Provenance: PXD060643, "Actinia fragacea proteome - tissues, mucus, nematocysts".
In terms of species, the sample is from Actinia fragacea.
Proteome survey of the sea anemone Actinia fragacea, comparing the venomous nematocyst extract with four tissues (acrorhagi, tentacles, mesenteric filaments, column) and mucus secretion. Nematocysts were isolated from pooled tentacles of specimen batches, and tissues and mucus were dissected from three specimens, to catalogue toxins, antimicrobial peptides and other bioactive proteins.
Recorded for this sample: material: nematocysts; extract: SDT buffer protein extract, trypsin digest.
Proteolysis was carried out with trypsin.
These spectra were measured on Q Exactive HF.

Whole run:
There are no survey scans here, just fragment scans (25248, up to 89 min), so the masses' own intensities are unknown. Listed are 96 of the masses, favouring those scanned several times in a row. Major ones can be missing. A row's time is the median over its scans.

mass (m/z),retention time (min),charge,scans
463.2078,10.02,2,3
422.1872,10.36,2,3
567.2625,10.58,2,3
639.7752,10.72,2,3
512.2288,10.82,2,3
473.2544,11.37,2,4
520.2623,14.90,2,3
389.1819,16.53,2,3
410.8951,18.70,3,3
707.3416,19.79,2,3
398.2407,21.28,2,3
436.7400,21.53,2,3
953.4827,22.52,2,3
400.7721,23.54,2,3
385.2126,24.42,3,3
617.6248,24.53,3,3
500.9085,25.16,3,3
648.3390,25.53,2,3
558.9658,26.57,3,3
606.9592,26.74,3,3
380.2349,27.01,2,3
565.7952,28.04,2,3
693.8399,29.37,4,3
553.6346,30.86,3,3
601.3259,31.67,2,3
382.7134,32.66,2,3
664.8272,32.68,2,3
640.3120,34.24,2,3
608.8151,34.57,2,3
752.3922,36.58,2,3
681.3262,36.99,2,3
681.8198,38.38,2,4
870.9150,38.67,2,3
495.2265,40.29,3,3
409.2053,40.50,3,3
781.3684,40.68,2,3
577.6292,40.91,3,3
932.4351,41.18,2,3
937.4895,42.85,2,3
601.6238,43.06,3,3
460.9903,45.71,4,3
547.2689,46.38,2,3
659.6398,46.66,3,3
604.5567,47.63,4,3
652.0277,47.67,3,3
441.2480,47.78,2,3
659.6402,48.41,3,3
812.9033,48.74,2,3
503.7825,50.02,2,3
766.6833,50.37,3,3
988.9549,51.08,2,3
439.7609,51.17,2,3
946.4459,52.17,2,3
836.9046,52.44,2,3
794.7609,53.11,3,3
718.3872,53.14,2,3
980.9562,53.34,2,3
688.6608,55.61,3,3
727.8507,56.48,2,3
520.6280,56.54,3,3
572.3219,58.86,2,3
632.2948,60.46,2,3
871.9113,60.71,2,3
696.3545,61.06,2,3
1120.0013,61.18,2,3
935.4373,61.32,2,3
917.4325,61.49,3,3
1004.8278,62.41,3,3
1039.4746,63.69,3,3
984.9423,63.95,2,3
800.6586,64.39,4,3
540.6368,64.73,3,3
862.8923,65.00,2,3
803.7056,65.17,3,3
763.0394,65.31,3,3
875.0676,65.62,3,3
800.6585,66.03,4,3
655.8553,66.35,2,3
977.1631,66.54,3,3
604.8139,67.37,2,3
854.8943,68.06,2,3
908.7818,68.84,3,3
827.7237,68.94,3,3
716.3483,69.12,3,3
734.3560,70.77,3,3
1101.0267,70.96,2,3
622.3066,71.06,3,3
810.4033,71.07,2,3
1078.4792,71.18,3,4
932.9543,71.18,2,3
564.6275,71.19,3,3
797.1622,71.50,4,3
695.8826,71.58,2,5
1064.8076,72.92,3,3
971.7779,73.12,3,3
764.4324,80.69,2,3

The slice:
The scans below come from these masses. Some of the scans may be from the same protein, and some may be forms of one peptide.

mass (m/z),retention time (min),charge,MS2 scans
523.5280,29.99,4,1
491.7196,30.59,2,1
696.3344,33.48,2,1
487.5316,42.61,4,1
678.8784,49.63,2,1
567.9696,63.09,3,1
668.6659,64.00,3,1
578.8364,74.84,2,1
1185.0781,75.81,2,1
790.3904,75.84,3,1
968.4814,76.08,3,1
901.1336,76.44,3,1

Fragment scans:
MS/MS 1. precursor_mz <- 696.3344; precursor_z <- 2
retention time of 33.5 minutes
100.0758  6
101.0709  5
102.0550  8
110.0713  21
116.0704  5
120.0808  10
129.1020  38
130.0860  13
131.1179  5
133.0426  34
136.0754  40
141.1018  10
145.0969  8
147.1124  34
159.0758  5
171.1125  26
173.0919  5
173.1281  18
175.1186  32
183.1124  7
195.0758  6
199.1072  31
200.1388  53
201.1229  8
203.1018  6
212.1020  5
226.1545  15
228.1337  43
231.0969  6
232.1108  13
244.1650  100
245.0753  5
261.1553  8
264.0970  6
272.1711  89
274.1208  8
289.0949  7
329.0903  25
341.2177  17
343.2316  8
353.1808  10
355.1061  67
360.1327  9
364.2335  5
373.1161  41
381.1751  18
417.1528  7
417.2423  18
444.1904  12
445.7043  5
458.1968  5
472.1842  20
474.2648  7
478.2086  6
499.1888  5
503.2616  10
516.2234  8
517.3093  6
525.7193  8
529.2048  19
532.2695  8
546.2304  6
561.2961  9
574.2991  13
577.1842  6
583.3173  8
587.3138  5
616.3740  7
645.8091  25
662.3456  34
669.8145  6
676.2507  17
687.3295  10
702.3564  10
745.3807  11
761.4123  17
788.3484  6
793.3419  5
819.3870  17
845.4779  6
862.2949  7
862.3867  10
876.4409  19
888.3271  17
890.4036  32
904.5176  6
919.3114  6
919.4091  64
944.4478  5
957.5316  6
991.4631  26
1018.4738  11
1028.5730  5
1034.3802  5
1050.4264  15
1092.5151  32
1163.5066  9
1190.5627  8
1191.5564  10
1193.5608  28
Assignments: 175.1186 -> y1, 417.2423 -> y3, 474.2648 -> y4, 561.2961 -> y5, 662.3456 -> y6, 761.4123 -> y7, 876.4409 -> y8, 991.4631 -> y9, 1092.5151 -> y10, 1193.5608 -> y11, 645.8091 -> y12(2+), 199.1072 -> b2, 516.2234 -> b5, 171.1125 -> a2, 687.3295 -> precursor-18(2+), 102.0550 -> imm. E
Ranked matches:
1. TPTTDDVTSGLER - 0.99

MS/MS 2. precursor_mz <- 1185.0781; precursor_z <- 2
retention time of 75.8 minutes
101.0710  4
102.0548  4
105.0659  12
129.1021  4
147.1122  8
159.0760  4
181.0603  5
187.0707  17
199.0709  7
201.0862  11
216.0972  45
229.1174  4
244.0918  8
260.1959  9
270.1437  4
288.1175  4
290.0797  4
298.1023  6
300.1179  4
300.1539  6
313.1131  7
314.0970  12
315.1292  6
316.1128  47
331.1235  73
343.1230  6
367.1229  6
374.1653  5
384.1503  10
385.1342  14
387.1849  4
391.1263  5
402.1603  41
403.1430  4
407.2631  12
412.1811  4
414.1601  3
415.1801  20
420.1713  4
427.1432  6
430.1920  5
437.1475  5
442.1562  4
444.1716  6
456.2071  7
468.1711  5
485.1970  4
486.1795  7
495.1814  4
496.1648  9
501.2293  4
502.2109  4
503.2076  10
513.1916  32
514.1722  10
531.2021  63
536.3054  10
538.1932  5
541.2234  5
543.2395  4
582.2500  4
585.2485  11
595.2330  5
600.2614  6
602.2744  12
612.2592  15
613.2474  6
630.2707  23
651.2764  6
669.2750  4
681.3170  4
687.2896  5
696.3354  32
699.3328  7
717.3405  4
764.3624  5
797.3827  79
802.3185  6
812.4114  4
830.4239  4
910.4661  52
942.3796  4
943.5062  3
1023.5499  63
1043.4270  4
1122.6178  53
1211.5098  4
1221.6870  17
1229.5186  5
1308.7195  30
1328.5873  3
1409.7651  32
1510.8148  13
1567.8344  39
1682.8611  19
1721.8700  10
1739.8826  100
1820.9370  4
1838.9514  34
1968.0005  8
Assignments: 147.1122 -> y1, 260.1959 -> y2, 407.2631 -> y3, 536.3054 -> y4, 696.3354 -> y5, 797.3827 -> y6, 910.4661 -> y7, 1023.5499 -> y8, 1122.6178 -> y9, 1221.6870 -> y10, 1308.7195 -> y11, 1409.7651 -> y12, 1510.8148 -> y13, 1567.8344 -> y14, 1682.8611 -> y15, 1739.8826 -> y16, 1838.9514 -> y17, 1968.0005 -> y18, 216.0972 -> b2, 331.1235 -> b3, 402.1603 -> b4, 531.2021 -> b5, 630.2707 -> b6, 687.2896 -> b7, 802.3185 -> b8, 129.1021 -> y1-18, 1721.8700 -> y16-18, 1820.9370 -> y17-18, 199.0709 -> b2-17, 313.1131 -> b3-18, 314.0970 -> b3-17, 384.1503 -> b4-18, 385.1342 -> b4-17, 513.1916 -> b5-18, 514.1722 -> b5-17, 612.2592 -> b6-18, 613.2474 -> b6-17, 669.2750 -> b7-18, 942.3796 -> b10-18, 1043.4270 -> b11-18, 1229.5186 -> b13-18, 1328.5873 -> b14-18, 374.1653 -> a4, 503.2076 -> a5, 602.2744 -> a6, 159.0760 -> int(GT), 187.0707 -> int(DA), 201.0862 -> int(AE), 229.1174 -> int(EV), 244.0918 -> int(QD), 290.0797 -> int(C(+57.02)E), 298.1023 -> int(DAE-18), 300.1539 -> int(AEV), 315.1292 -> int(QDA), 316.1128 -> int(DAE), 391.1263 -> int(TC(+57.02)E), 415.1801 -> int(DAEV), 437.1475 -> int(C(+57.02)EF), 444.1716 -> int(QDAE), 538.1932 -> int(TC(+57.02)EF), 101.0710 -> imm. Q, 102.0548 -> imm. E
Ranked matches:
1. SQDAEVGDGTTSVVLLTC(+57.02)EFLK - 0.99

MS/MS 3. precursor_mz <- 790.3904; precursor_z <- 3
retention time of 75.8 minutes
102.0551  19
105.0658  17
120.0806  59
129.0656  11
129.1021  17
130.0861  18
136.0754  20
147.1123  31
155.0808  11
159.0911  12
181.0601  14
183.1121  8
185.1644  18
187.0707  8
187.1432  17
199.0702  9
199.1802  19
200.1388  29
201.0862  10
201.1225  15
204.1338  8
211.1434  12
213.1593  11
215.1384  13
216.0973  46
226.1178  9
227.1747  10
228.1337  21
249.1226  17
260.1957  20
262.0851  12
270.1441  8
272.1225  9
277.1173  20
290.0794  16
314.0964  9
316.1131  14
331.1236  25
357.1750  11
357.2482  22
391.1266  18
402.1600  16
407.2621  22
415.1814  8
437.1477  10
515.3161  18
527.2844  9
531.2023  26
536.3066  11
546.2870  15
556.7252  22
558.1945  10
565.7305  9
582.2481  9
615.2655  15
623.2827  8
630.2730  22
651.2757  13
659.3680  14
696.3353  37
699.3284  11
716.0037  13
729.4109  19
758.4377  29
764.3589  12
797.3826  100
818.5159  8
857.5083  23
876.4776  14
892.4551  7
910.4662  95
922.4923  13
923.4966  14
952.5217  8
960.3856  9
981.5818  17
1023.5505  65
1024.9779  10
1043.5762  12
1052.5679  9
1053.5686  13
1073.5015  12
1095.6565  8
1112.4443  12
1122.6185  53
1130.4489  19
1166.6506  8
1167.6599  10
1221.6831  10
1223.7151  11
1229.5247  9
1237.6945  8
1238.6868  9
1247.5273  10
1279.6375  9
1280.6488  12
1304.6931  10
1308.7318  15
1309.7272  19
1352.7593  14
Same neutral mass as scan 2, at another charge and at about the same time. Recurring here: that scan's y3, y4, y5, y6, y7, y8, y9 and y10.
Assignments: 147.1123 -> y1, 260.1957 -> y2, 407.2621 -> y3, 204.1338 -> y3(2+), 536.3066 -> y4, 696.3353 -> y5, 797.3826 -> y6, 910.4662 -> y7, 1023.5505 -> y8, 1122.6185 -> y9, 1221.6831 -> y10, 216.0973 -> b2, 331.1236 -> b3, 402.1600 -> b4, 531.2023 -> b5, 630.2730 -> b6, 960.3856 -> b10, 1247.5273 -> b13, 129.1021 -> y1-18, 130.0861 -> y1-17, 892.4551 -> y7-18, 199.0702 -> b2-17, 314.0964 -> b3-17, 1130.4489 -> b12-18, 1229.5247 -> b13-18, 185.1644 -> int(VL-28), 187.0707 -> int(DA), 187.1432 -> int(LT-28), 199.1802 -> int(LL-28), 201.0862 -> int(AE), 213.1593 -> int(VL), 215.1384 -> int(LT), 227.1747 -> int(LL), 249.1226 -> int(EF-28), 262.0851 -> int(TC(+57.02)), 272.1225 -> int(VGD), 277.1173 -> int(EF), 290.0794 -> int(C(+57.02)E), 316.1131 -> int(DAE), 357.1750 -> int(AEVG), 391.1266 -> int(TC(+57.02)E), 415.1814 -> int(DAEV), 437.1477 -> int(C(+57.02)EF), 102.0551 -> imm. E, 120.0806 -> imm. F
Ranked matches:
1. SQDAEVGDGTTSVVLLTC(+57.02)EFLK - 0.99

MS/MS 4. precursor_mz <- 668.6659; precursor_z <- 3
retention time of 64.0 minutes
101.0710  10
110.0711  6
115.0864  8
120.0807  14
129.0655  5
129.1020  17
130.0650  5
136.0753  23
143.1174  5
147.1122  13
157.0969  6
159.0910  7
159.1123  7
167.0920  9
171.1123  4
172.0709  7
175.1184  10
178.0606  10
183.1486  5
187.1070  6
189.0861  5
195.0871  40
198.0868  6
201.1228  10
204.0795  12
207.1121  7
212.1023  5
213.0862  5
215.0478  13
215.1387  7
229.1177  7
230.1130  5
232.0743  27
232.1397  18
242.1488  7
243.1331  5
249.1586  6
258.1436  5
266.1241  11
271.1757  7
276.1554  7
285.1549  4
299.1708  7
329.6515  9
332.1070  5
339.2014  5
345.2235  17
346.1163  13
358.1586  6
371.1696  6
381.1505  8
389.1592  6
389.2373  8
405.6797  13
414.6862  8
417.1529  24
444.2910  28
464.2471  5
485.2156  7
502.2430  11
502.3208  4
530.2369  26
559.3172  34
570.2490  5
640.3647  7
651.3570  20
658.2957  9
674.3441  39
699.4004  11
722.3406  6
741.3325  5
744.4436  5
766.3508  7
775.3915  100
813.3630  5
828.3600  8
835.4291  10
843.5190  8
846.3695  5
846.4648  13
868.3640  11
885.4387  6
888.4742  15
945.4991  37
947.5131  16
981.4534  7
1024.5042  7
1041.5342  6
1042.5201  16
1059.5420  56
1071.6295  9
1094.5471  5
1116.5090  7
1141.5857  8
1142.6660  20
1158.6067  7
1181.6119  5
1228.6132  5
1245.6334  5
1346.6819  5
Assignments: 175.1184 -> y1, 232.1397 -> y2, 345.2235 -> y3, 444.2910 -> y4, 559.3172 -> y5, 674.3441 -> y6, 775.3915 -> y7, 888.4742 -> y8, 945.4991 -> y9, 1059.5420 -> y10, 1158.6067 -> y11, 1245.6334 -> y12, 1346.6819 -> y13, 232.0743 -> b2, 346.1163 -> b4, 417.1529 -> b5, 530.2369 -> b6, 658.2957 -> b7, 846.3695 -> b9, 1116.5090 -> b12, 464.2471 -> y9-18(2+), 1041.5342 -> y10-18, 1042.5201 -> y10-17, 1141.5857 -> y11-17, 1228.6132 -> y12-17, 741.3325 -> b8-18, 828.3600 -> b9-18, 204.0795 -> a2, 389.1592 -> a5, 502.2430 -> a6, 129.0655 -> int(GA), 143.1174 -> int(GL-28), 159.1123 -> int(SV-28), 171.1123 -> int(GL), 172.0709 -> int(NG), 187.1070 -> int(SV), 189.0861 -> int(TS), 212.1023 -> int(QT-18), 215.1387 -> int(LT), 230.1130 -> int(QT), 242.1488 -> int(IQ), 285.1549 -> int(NGL), 299.1708 -> int(GGAI), 332.1070 -> int(TDD), 101.0710 -> imm. Q
Ranked matches:
1. AC(+57.02)GGAIQTSVNGLTDDVLGR - 0.99
Apparently also in the isolation window: GVSFTFGPDIVAK [z=2] - 147.1122 -> y1, 157.0969 -> b2, 699.4004 -> y7, 846.4648 -> y8, 947.5131 -> y9, 1181.6119 -> y11

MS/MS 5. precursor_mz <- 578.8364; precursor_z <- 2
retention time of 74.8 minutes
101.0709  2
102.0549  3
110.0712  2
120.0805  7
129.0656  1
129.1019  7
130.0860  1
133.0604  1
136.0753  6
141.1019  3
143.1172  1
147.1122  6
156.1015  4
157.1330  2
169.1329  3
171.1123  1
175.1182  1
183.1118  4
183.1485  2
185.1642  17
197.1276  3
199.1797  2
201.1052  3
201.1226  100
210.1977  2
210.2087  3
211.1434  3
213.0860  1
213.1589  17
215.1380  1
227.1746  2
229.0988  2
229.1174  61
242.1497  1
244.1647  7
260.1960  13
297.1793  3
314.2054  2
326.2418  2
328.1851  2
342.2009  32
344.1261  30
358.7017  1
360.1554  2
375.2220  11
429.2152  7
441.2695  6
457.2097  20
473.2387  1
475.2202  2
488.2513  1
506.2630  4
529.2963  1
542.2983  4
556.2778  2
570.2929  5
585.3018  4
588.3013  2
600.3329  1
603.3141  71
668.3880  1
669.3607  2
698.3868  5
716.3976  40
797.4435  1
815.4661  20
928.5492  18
Assignments: 147.1122 -> y1, 260.1960 -> y2, 375.2220 -> y3, 506.2630 -> y4, 603.3141 -> y5, 716.3976 -> y6, 358.7017 -> y6(2+), 815.4661 -> y7, 928.5492 -> y8, 229.1174 -> b2, 342.2009 -> b3, 441.2695 -> b4, 129.1019 -> y1-18, 130.0860 -> y1-17, 488.2513 -> y4-18, 585.3018 -> y5-18, 698.3868 -> y6-18, 201.1226 -> a2, 314.2054 -> a3, 183.1485 -> int(LP-28), 185.1642 -> int(LV-28), 199.1797 -> int(IL-28), 201.1052 -> int(PM-28), 211.1434 -> int(LP), 213.1589 -> int(LV), 227.1746 -> int(IL), 229.0988 -> int(PM), 326.2418 -> int(ILV), 344.1261 -> int(PMD), 360.1554 -> int(MDL), 457.2097 -> int(LPMD)
Ranked matches:
1. DILVLPMDLK - 0.99

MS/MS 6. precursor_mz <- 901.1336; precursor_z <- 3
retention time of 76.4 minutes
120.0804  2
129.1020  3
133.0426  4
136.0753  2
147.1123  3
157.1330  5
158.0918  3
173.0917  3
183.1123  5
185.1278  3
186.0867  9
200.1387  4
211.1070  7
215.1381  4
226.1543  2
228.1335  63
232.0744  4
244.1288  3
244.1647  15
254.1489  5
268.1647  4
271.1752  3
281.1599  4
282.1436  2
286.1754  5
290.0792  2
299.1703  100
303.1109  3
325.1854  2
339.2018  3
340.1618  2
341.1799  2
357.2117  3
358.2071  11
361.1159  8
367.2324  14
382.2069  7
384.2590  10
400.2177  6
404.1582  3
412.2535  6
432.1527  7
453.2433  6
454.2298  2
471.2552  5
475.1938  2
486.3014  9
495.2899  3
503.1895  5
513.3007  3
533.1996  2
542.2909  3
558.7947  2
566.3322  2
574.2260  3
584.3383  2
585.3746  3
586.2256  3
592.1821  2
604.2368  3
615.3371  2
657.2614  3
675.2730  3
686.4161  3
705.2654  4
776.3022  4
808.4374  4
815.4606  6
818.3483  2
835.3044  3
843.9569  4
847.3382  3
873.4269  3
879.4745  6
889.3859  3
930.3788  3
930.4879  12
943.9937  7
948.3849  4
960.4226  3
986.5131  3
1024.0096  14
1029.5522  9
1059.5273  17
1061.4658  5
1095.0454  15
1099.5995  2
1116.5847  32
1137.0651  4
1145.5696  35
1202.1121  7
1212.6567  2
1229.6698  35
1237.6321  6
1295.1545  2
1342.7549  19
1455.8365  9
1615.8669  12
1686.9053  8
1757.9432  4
Assignments: 147.1123 -> y1, 244.1647 -> y2, 358.2071 -> y3, 486.3014 -> y4, 585.3746 -> y5, 686.4161 -> y6, 815.4606 -> y7, 930.4879 -> y8, 1029.5522 -> y9, 1116.5847 -> y10, 558.7947 -> y10(2+), 1229.6698 -> y11, 615.3371 -> y11(2+), 1342.7549 -> y12, 1455.8365 -> y13, 1615.8669 -> y14, 808.4374 -> y14(2+), 1686.9053 -> y15, 843.9569 -> y15(2+), 1757.9432 -> y16, 879.4745 -> y16(2+), 943.9937 -> y17(2+), 1024.0096 -> y18(2+), 1059.5273 -> y19(2+), 1095.0454 -> y20(2+), 1145.5696 -> y21(2+), 1202.1121 -> y22(2+), 1237.6321 -> y23(2+), 228.1335 -> b2, 299.1703 -> b3, 412.2535 -> b4, 513.3007 -> b5, 584.3383 -> b6, 129.1020 -> y1-18, 226.1543 -> y2-18, 341.1799 -> y3-17, 1137.0651 -> y21-17(2+), 211.1070 -> b2-17, 281.1599 -> b3-18, 282.1436 -> b3-17, 495.2899 -> b5-18, 566.3322 -> b6-18, 200.1387 -> a2, 271.1752 -> a3, 384.2590 -> a4, 157.1330 -> int(AI-28), 158.0918 -> int(NA-28), 173.0917 -> int(TA), 185.1278 -> int(AI), 186.0867 -> int(NA), 215.1381 -> int(IT), 232.0744 -> int(AC(+57.02)), 244.1288 -> int(TAA), 268.1647 -> int(AIT-18), 286.1754 -> int(AIT), 290.0792 -> int(C(+57.02)E), 303.1109 -> int(AAC(+57.02)), 357.2117 -> int(AITA), 361.1159 -> int(AC(+57.02)E), 400.2177 -> int(NAIT), 404.1582 -> int(TAAC(+57.02)), 432.1527 -> int(AAC(+57.02)E), 133.0426 -> imm. C(cam)
Ranked matches:
1. INAITAAC(+57.02)EAAC(+57.02)LILSVDETVKNPK - 0.99

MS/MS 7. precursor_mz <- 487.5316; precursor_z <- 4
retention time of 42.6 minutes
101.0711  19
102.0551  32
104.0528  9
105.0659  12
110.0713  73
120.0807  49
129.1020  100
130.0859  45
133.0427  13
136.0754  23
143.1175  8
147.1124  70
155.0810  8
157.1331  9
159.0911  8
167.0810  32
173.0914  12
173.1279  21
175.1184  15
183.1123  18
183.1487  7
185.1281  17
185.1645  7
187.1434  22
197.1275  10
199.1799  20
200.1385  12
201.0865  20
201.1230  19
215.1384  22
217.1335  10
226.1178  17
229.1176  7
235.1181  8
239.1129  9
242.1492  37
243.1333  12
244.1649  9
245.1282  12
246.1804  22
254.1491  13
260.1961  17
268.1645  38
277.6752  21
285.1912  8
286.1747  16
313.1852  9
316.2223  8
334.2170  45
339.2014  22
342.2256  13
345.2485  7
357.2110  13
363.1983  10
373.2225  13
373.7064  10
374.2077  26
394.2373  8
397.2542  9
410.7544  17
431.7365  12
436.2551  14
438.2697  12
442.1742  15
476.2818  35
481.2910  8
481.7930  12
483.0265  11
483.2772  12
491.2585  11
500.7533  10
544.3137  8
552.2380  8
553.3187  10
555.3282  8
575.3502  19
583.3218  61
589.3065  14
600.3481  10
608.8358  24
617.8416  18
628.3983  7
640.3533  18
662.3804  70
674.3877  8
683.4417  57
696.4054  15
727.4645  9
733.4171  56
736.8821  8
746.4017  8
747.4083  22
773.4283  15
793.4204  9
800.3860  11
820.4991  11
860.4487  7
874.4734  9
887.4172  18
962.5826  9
Assignments: 147.1124 -> y1, 246.1804 -> y2, 345.2485 -> y3, 173.1279 -> y3(2+), 683.4417 -> y6, 342.2256 -> y6(2+), 820.4991 -> y7, 410.7544 -> y7(2+), 553.3187 -> y10(2+), 617.8416 -> y11(2+), 674.3877 -> y12(2+), 600.3481 -> b5, 129.1020 -> y1-18, 130.0859 -> y1-17, 544.3137 -> y10-18(2+), 608.8358 -> y11-18(2+), 339.2014 -> b3-17, 436.2551 -> b4-17, 583.3218 -> b5-17, 696.4054 -> b6-17, 736.8821 -> b13-17(2+), 793.4204 -> b14-17(2+), 101.0711 -> a1, 200.1385 -> a2, 483.0265 -> precursor-18(4+), 483.2772 -> precursor-17(4+), 373.2225 -> int(KPF), 438.2697 -> int(PQIV), 102.0551 -> imm. E, 110.0713 -> imm. H, 120.0807 -> imm. F
Ranked matches:
1. QVKPFIEEGVHPQIVVK - 0.99

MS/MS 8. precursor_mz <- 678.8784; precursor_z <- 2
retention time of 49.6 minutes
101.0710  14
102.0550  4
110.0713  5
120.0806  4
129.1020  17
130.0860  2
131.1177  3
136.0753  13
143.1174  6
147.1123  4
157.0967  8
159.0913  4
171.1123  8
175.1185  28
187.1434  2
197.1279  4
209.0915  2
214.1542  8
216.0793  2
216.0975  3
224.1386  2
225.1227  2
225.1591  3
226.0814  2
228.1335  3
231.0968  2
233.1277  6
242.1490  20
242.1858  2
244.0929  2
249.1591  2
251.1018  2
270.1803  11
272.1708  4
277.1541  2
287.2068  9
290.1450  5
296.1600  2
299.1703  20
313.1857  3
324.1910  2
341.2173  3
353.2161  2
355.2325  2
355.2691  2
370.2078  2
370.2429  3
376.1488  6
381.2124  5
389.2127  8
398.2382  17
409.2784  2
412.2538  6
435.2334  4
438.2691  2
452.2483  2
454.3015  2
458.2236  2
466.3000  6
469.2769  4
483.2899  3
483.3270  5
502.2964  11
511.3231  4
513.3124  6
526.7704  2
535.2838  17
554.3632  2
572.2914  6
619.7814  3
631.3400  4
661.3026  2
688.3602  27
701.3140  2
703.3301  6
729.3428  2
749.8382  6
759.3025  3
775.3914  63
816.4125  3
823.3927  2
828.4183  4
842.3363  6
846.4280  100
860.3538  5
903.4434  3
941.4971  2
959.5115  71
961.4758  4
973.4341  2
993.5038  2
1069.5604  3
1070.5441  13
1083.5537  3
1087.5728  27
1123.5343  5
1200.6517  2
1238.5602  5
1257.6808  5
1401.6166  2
Assignments: 175.1185 -> y1, 290.1450 -> y2, 389.2127 -> y3, 502.2964 -> y4, 631.3400 -> y5, 688.3602 -> y6, 775.3914 -> y7, 846.4280 -> y8, 959.5115 -> y9, 1087.5728 -> y10, 1200.6517 -> y11, 1257.6808 -> y12, 157.0967 -> b2, 270.1803 -> b3, 398.2382 -> b4, 511.3231 -> b5, 828.4183 -> y8-18, 941.4971 -> y9-18, 1069.5604 -> y10-18, 1070.5441 -> y10-17, 535.2838 -> y10-18(2+), 381.2124 -> b4-17, 129.1020 -> a2, 242.1858 -> a3, 370.2429 -> a4, 483.3270 -> a5, 143.1174 -> int(GI-28), 171.1123 -> int(GI), 214.1542 -> int(IQ-28), 216.0975 -> int(ASG), 242.1490 -> int(IQ), 299.1703 -> int(GIQ), 313.1857 -> int(QLA), 355.2325 -> int(IQL), 412.2538 -> int(GIQL), 101.0710 -> imm. Q, 102.0550 -> imm. E
Ranked matches:
1. VGIQLASGEIVDR - 0.99
Apparently also in the isolation window: YSHGQADTLNEPYDYGSIMHYPR [z=4] - 251.1018 -> b2, 272.1708 -> y2, 435.2334 -> y3, 572.2914 -> y4, 703.3301 -> y5, 759.3025 -> b7, 816.4125 -> y6, 860.3538 -> b8, 903.4434 -> y7, 973.4341 -> b9, 1123.5343 -> y9, 1238.5602 -> y10, 1401.6166 -> y11

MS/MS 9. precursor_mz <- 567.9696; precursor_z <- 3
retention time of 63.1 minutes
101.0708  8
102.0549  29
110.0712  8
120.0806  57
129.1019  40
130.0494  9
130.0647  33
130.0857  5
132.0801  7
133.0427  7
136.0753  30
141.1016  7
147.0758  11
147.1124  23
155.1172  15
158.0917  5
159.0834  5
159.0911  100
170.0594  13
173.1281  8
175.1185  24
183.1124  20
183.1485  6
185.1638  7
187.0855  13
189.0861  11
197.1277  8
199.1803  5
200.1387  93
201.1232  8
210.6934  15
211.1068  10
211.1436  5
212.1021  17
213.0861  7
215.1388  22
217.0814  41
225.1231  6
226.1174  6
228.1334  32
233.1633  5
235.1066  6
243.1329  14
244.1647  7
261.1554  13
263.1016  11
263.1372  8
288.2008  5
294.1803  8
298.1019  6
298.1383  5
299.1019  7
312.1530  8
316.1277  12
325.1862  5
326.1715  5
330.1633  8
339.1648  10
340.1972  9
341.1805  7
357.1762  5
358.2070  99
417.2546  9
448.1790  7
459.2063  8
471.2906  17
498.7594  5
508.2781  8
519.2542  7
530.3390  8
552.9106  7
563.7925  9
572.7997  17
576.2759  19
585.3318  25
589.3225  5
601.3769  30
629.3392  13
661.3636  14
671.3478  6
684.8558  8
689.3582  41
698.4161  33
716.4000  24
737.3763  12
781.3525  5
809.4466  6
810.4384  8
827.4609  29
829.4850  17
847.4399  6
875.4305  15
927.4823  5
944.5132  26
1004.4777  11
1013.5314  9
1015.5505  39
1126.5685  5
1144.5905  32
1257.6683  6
Assignments: 147.1124 -> y1, 261.1554 -> y2, 358.2070 -> y3, 471.2906 -> y4, 585.3318 -> y5, 698.4161 -> y6, 827.4609 -> y7, 1013.5314 -> y8, 519.2542 -> b4, 576.2759 -> b5, 689.3582 -> b6, 875.4305 -> b7, 1004.4777 -> b8, 129.1019 -> y1-18, 130.0857 -> y1-17, 340.1972 -> y3-18, 341.1805 -> y3-17, 809.4466 -> y7-18, 810.4384 -> y7-17, 498.7594 -> y8-17(2+), 226.1174 -> b2-17, 671.3478 -> b6-18, 661.3636 -> a6, 847.4399 -> a7, 325.1862 -> int(NLP), 339.1648 -> int(ELN-18), 357.1762 -> int(ELN), 448.1790 -> int(NEFG), 102.0549 -> imm. E, 120.0806 -> imm. F, 159.0911 -> imm. W
Ranked matches:
1. KNEFGIWELNLPNK - 0.99

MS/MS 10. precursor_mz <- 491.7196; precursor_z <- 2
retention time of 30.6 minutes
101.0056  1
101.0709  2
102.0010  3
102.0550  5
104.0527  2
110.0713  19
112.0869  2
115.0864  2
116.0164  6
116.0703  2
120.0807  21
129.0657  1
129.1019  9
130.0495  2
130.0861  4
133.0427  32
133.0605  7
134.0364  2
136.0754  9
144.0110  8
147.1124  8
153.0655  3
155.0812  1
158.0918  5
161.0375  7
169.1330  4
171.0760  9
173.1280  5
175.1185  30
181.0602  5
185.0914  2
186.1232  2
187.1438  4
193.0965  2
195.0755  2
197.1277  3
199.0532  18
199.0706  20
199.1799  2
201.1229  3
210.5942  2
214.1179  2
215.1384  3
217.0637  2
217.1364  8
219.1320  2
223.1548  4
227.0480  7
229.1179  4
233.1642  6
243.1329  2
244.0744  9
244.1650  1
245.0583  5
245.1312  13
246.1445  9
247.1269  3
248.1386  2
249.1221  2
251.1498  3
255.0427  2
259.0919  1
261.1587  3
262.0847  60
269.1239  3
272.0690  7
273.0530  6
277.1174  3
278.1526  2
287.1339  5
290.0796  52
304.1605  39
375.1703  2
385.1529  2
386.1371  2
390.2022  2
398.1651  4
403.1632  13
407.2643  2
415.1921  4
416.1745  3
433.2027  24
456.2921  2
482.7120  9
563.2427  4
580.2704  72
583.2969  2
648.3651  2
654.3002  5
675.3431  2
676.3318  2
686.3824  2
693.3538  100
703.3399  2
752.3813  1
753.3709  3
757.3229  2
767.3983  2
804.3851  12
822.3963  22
Assignments: 175.1185 -> y1, 304.1605 -> y2, 433.2027 -> y3, 580.2704 -> y4, 693.3538 -> y5, 822.3963 -> y6, 290.0796 -> b2, 403.1632 -> b3, 158.0918 -> y1-17, 287.1339 -> y2-17, 415.1921 -> y3-18, 416.1745 -> y3-17, 563.2427 -> y4-17, 675.3431 -> y5-18, 676.3318 -> y5-17, 804.3851 -> y6-18, 272.0690 -> b2-18, 385.1529 -> b3-18, 133.0427 -> a1, 262.0847 -> a2, 375.1703 -> a3, 482.7120 -> precursor-18(2+), 215.1384 -> int(EL-28), 233.1642 -> int(LF-28), 243.1329 -> int(EL), 249.1221 -> int(FE-28), 259.0919 -> int(EE), 261.1587 -> int(LF), 277.1174 -> int(FE), 390.2022 -> int(ELF), 102.0550 -> imm. E, 112.0869 -> imm. R-17, 120.0807 -> imm. F
Ranked matches:
1. C(+57.02)ELFEER - 0.99

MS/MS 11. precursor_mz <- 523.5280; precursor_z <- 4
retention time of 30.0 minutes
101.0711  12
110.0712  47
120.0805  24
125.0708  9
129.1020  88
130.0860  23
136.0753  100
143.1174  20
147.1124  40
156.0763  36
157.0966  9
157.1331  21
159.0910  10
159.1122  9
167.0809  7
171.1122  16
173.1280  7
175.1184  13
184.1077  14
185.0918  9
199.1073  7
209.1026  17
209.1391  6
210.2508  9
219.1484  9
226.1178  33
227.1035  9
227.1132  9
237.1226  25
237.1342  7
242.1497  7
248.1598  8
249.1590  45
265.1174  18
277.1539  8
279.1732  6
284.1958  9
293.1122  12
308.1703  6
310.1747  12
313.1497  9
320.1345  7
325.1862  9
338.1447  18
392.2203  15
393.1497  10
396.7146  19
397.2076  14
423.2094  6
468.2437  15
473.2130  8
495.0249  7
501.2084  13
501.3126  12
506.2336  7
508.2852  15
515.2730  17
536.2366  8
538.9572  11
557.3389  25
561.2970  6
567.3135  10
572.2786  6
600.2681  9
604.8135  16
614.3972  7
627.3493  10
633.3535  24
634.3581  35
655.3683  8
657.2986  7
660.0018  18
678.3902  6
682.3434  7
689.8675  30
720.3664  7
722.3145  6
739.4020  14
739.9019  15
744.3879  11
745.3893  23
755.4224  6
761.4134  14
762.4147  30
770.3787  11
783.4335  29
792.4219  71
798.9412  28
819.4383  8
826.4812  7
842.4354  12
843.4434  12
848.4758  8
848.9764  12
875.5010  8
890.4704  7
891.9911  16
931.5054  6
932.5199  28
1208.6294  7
Assignments: 147.1124 -> y1, 310.1747 -> y2, 397.2076 -> y3, 199.1073 -> y3(2+), 468.2437 -> y4, 567.3135 -> y5, 792.4219 -> y7, 396.7146 -> y7(2+), 561.2970 -> y10(2+), 1208.6294 -> y11, 604.8135 -> y11(2+), 689.8675 -> y13(2+), 739.4020 -> y14(2+), 538.9572 -> y15(3+), 843.4434 -> y16(2+), 660.0018 -> y18(3+), 277.1539 -> b2, 770.3787 -> b7, 129.1020 -> y1-18, 130.0860 -> y1-17, 249.1590 -> a2, 308.1703 -> int(AHV), 320.1345 -> int(EAH-18), 325.1862 -> int(PQV), 338.1447 -> int(EAH), 501.2084 -> int(YEAH), 101.0711 -> imm. Q, 110.0712 -> imm. H, 136.0753 -> imm. Y, 739.9019 -> y14(2+) isotope
Ranked matches:
1. IYEAHVGISSNKPQVASYK - 0.99

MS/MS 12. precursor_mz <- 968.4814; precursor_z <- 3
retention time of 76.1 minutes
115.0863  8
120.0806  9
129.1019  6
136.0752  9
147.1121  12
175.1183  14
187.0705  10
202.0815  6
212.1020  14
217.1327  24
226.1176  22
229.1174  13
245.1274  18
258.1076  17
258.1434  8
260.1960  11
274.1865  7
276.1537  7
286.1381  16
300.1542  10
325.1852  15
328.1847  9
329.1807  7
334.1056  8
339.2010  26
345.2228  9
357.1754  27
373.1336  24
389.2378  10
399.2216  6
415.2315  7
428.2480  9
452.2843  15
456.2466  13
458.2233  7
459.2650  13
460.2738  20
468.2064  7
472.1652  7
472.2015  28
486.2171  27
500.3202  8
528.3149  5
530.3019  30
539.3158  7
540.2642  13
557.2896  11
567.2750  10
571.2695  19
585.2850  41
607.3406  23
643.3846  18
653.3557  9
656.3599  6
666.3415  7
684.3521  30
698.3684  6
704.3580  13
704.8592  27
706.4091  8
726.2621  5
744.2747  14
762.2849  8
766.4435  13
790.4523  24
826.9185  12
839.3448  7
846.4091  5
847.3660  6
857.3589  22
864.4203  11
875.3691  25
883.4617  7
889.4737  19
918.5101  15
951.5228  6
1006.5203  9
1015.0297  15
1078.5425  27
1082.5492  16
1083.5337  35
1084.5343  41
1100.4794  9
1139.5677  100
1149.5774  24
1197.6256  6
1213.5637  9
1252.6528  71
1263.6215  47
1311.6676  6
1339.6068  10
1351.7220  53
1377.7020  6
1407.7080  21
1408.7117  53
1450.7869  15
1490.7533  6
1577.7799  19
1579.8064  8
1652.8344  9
Assignments: 175.1183 -> y1, 274.1865 -> y2, 345.2228 -> y3, 459.2650 -> y4, 530.3019 -> y5, 643.3846 -> y6, 790.4523 -> y7, 918.5101 -> y8, 1078.5425 -> y9, 1149.5774 -> y10, 1263.6215 -> y11, 1490.7533 -> y13, 1577.7799 -> y14, 1015.0297 -> y18(2+), 187.0705 -> b2, 762.2849 -> b8, 875.3691 -> b9, 1100.4794 -> b11, 1213.5637 -> b12, 1006.5203 -> y18-17(2+), 472.1652 -> b5-18, 744.2747 -> b8-18, 857.3589 -> b9-18, 339.2010 -> int(IPQ), 428.2480 -> int(LISN), 452.2843 -> int(IPQL), 539.3158 -> int(PQLIS), 653.3557 -> int(PQLISN), 120.0806 -> imm. F
Ranked matches:
1. EGTDSSQGIPQLISNINAC(+57.02)QFIANAVR - 0.99
Apparently also in the isolation window: LDAGEVVIGDGGFVFALEK [z=2] - 147.1121 -> y1, 229.1174 -> b2, 276.1537 -> y2, 300.1542 -> b3, 357.1754 -> b4, 389.2378 -> y3, 460.2738 -> y4, 486.2171 -> b5, 585.2850 -> b6, 607.3406 -> y5, 684.3521 -> b7, 706.4091 -> y6, 1082.5492 -> y10, 1083.5337 -> b12, 1139.5677 -> y11, 1252.6528 -> y12, 1351.7220 -> y13, 1450.7869 -> y14

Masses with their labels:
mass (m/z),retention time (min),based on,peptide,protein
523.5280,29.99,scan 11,IYEAHVGISSNKPQVASYK,"1,4-alpha-glucan-branching enzyme-like isoform X1 (A0A6P8IG85)"
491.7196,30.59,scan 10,C(+57.02)ELFEER,T-complex protein 1 subunit eta (A0A6P8IK41)
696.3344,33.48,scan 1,TPTTDDVTSGLER,Uncharacterized protein LOC116303790 (A0A6P8IQA1)
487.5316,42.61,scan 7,QVKPFIEEGVHPQIVVK,T-complex protein 1 subunit eta (A0A6P8IK41)
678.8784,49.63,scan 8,VGIQLASGEIVDR,"1,4-alpha-glucan-branching enzyme-like isoform X1 (A0A6P8IG85)"
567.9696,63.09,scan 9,KNEFGIWELNLPNK,"1,4-alpha-glucan-branching enzyme-like isoform X1 (A0A6P8IG85)"
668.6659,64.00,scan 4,AC(+57.02)GGAIQTSVNGLTDDVLGR,T-complex protein 1 subunit eta (A0A6P8IK41)
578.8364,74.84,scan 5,DILVLPMDLK,Dehydrogenase/reductase SDR family member 7-like isoform X1 (A0A6P8JCW6)
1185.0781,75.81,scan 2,SQDAEVGDGTTSVVLLTC(+57.02)EFLK,T-complex protein 1 subunit eta (A0A6P8IK41)
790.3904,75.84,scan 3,SQDAEVGDGTTSVVLLTC(+57.02)EFLK,T-complex protein 1 subunit eta (A0A6P8IK41)
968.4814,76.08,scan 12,EGTDSSQGIPQLISNINAC(+57.02)QFIANAVR,T-complex protein 1 subunit eta (A0A6P8IK41)
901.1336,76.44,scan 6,INAITAAC(+57.02)EAAC(+57.02)LILSVDETVKNPK,T-complex protein 1 subunit eta (A0A6P8IK41)

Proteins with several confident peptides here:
- Scans 2, 3, 4, 6, 7, 10 and 12: 6 peptides of T-complex protein 1 subunit eta (LOC116302200, A0A6P8IK41, Actinia tenebrosa). These scans cover residues 10-36, 84-122, 324-350 and 499-523 of its 546 residues.
- Scans 8, 9 and 11: 3 peptides of 1,4-alpha-glucan-branching enzyme-like isoform X1 (LOC116300890, A0A6P8IG85, Actinia tenebrosa). These scans cover residues 115-128, 143-155 and 198-216 of its 534 residues.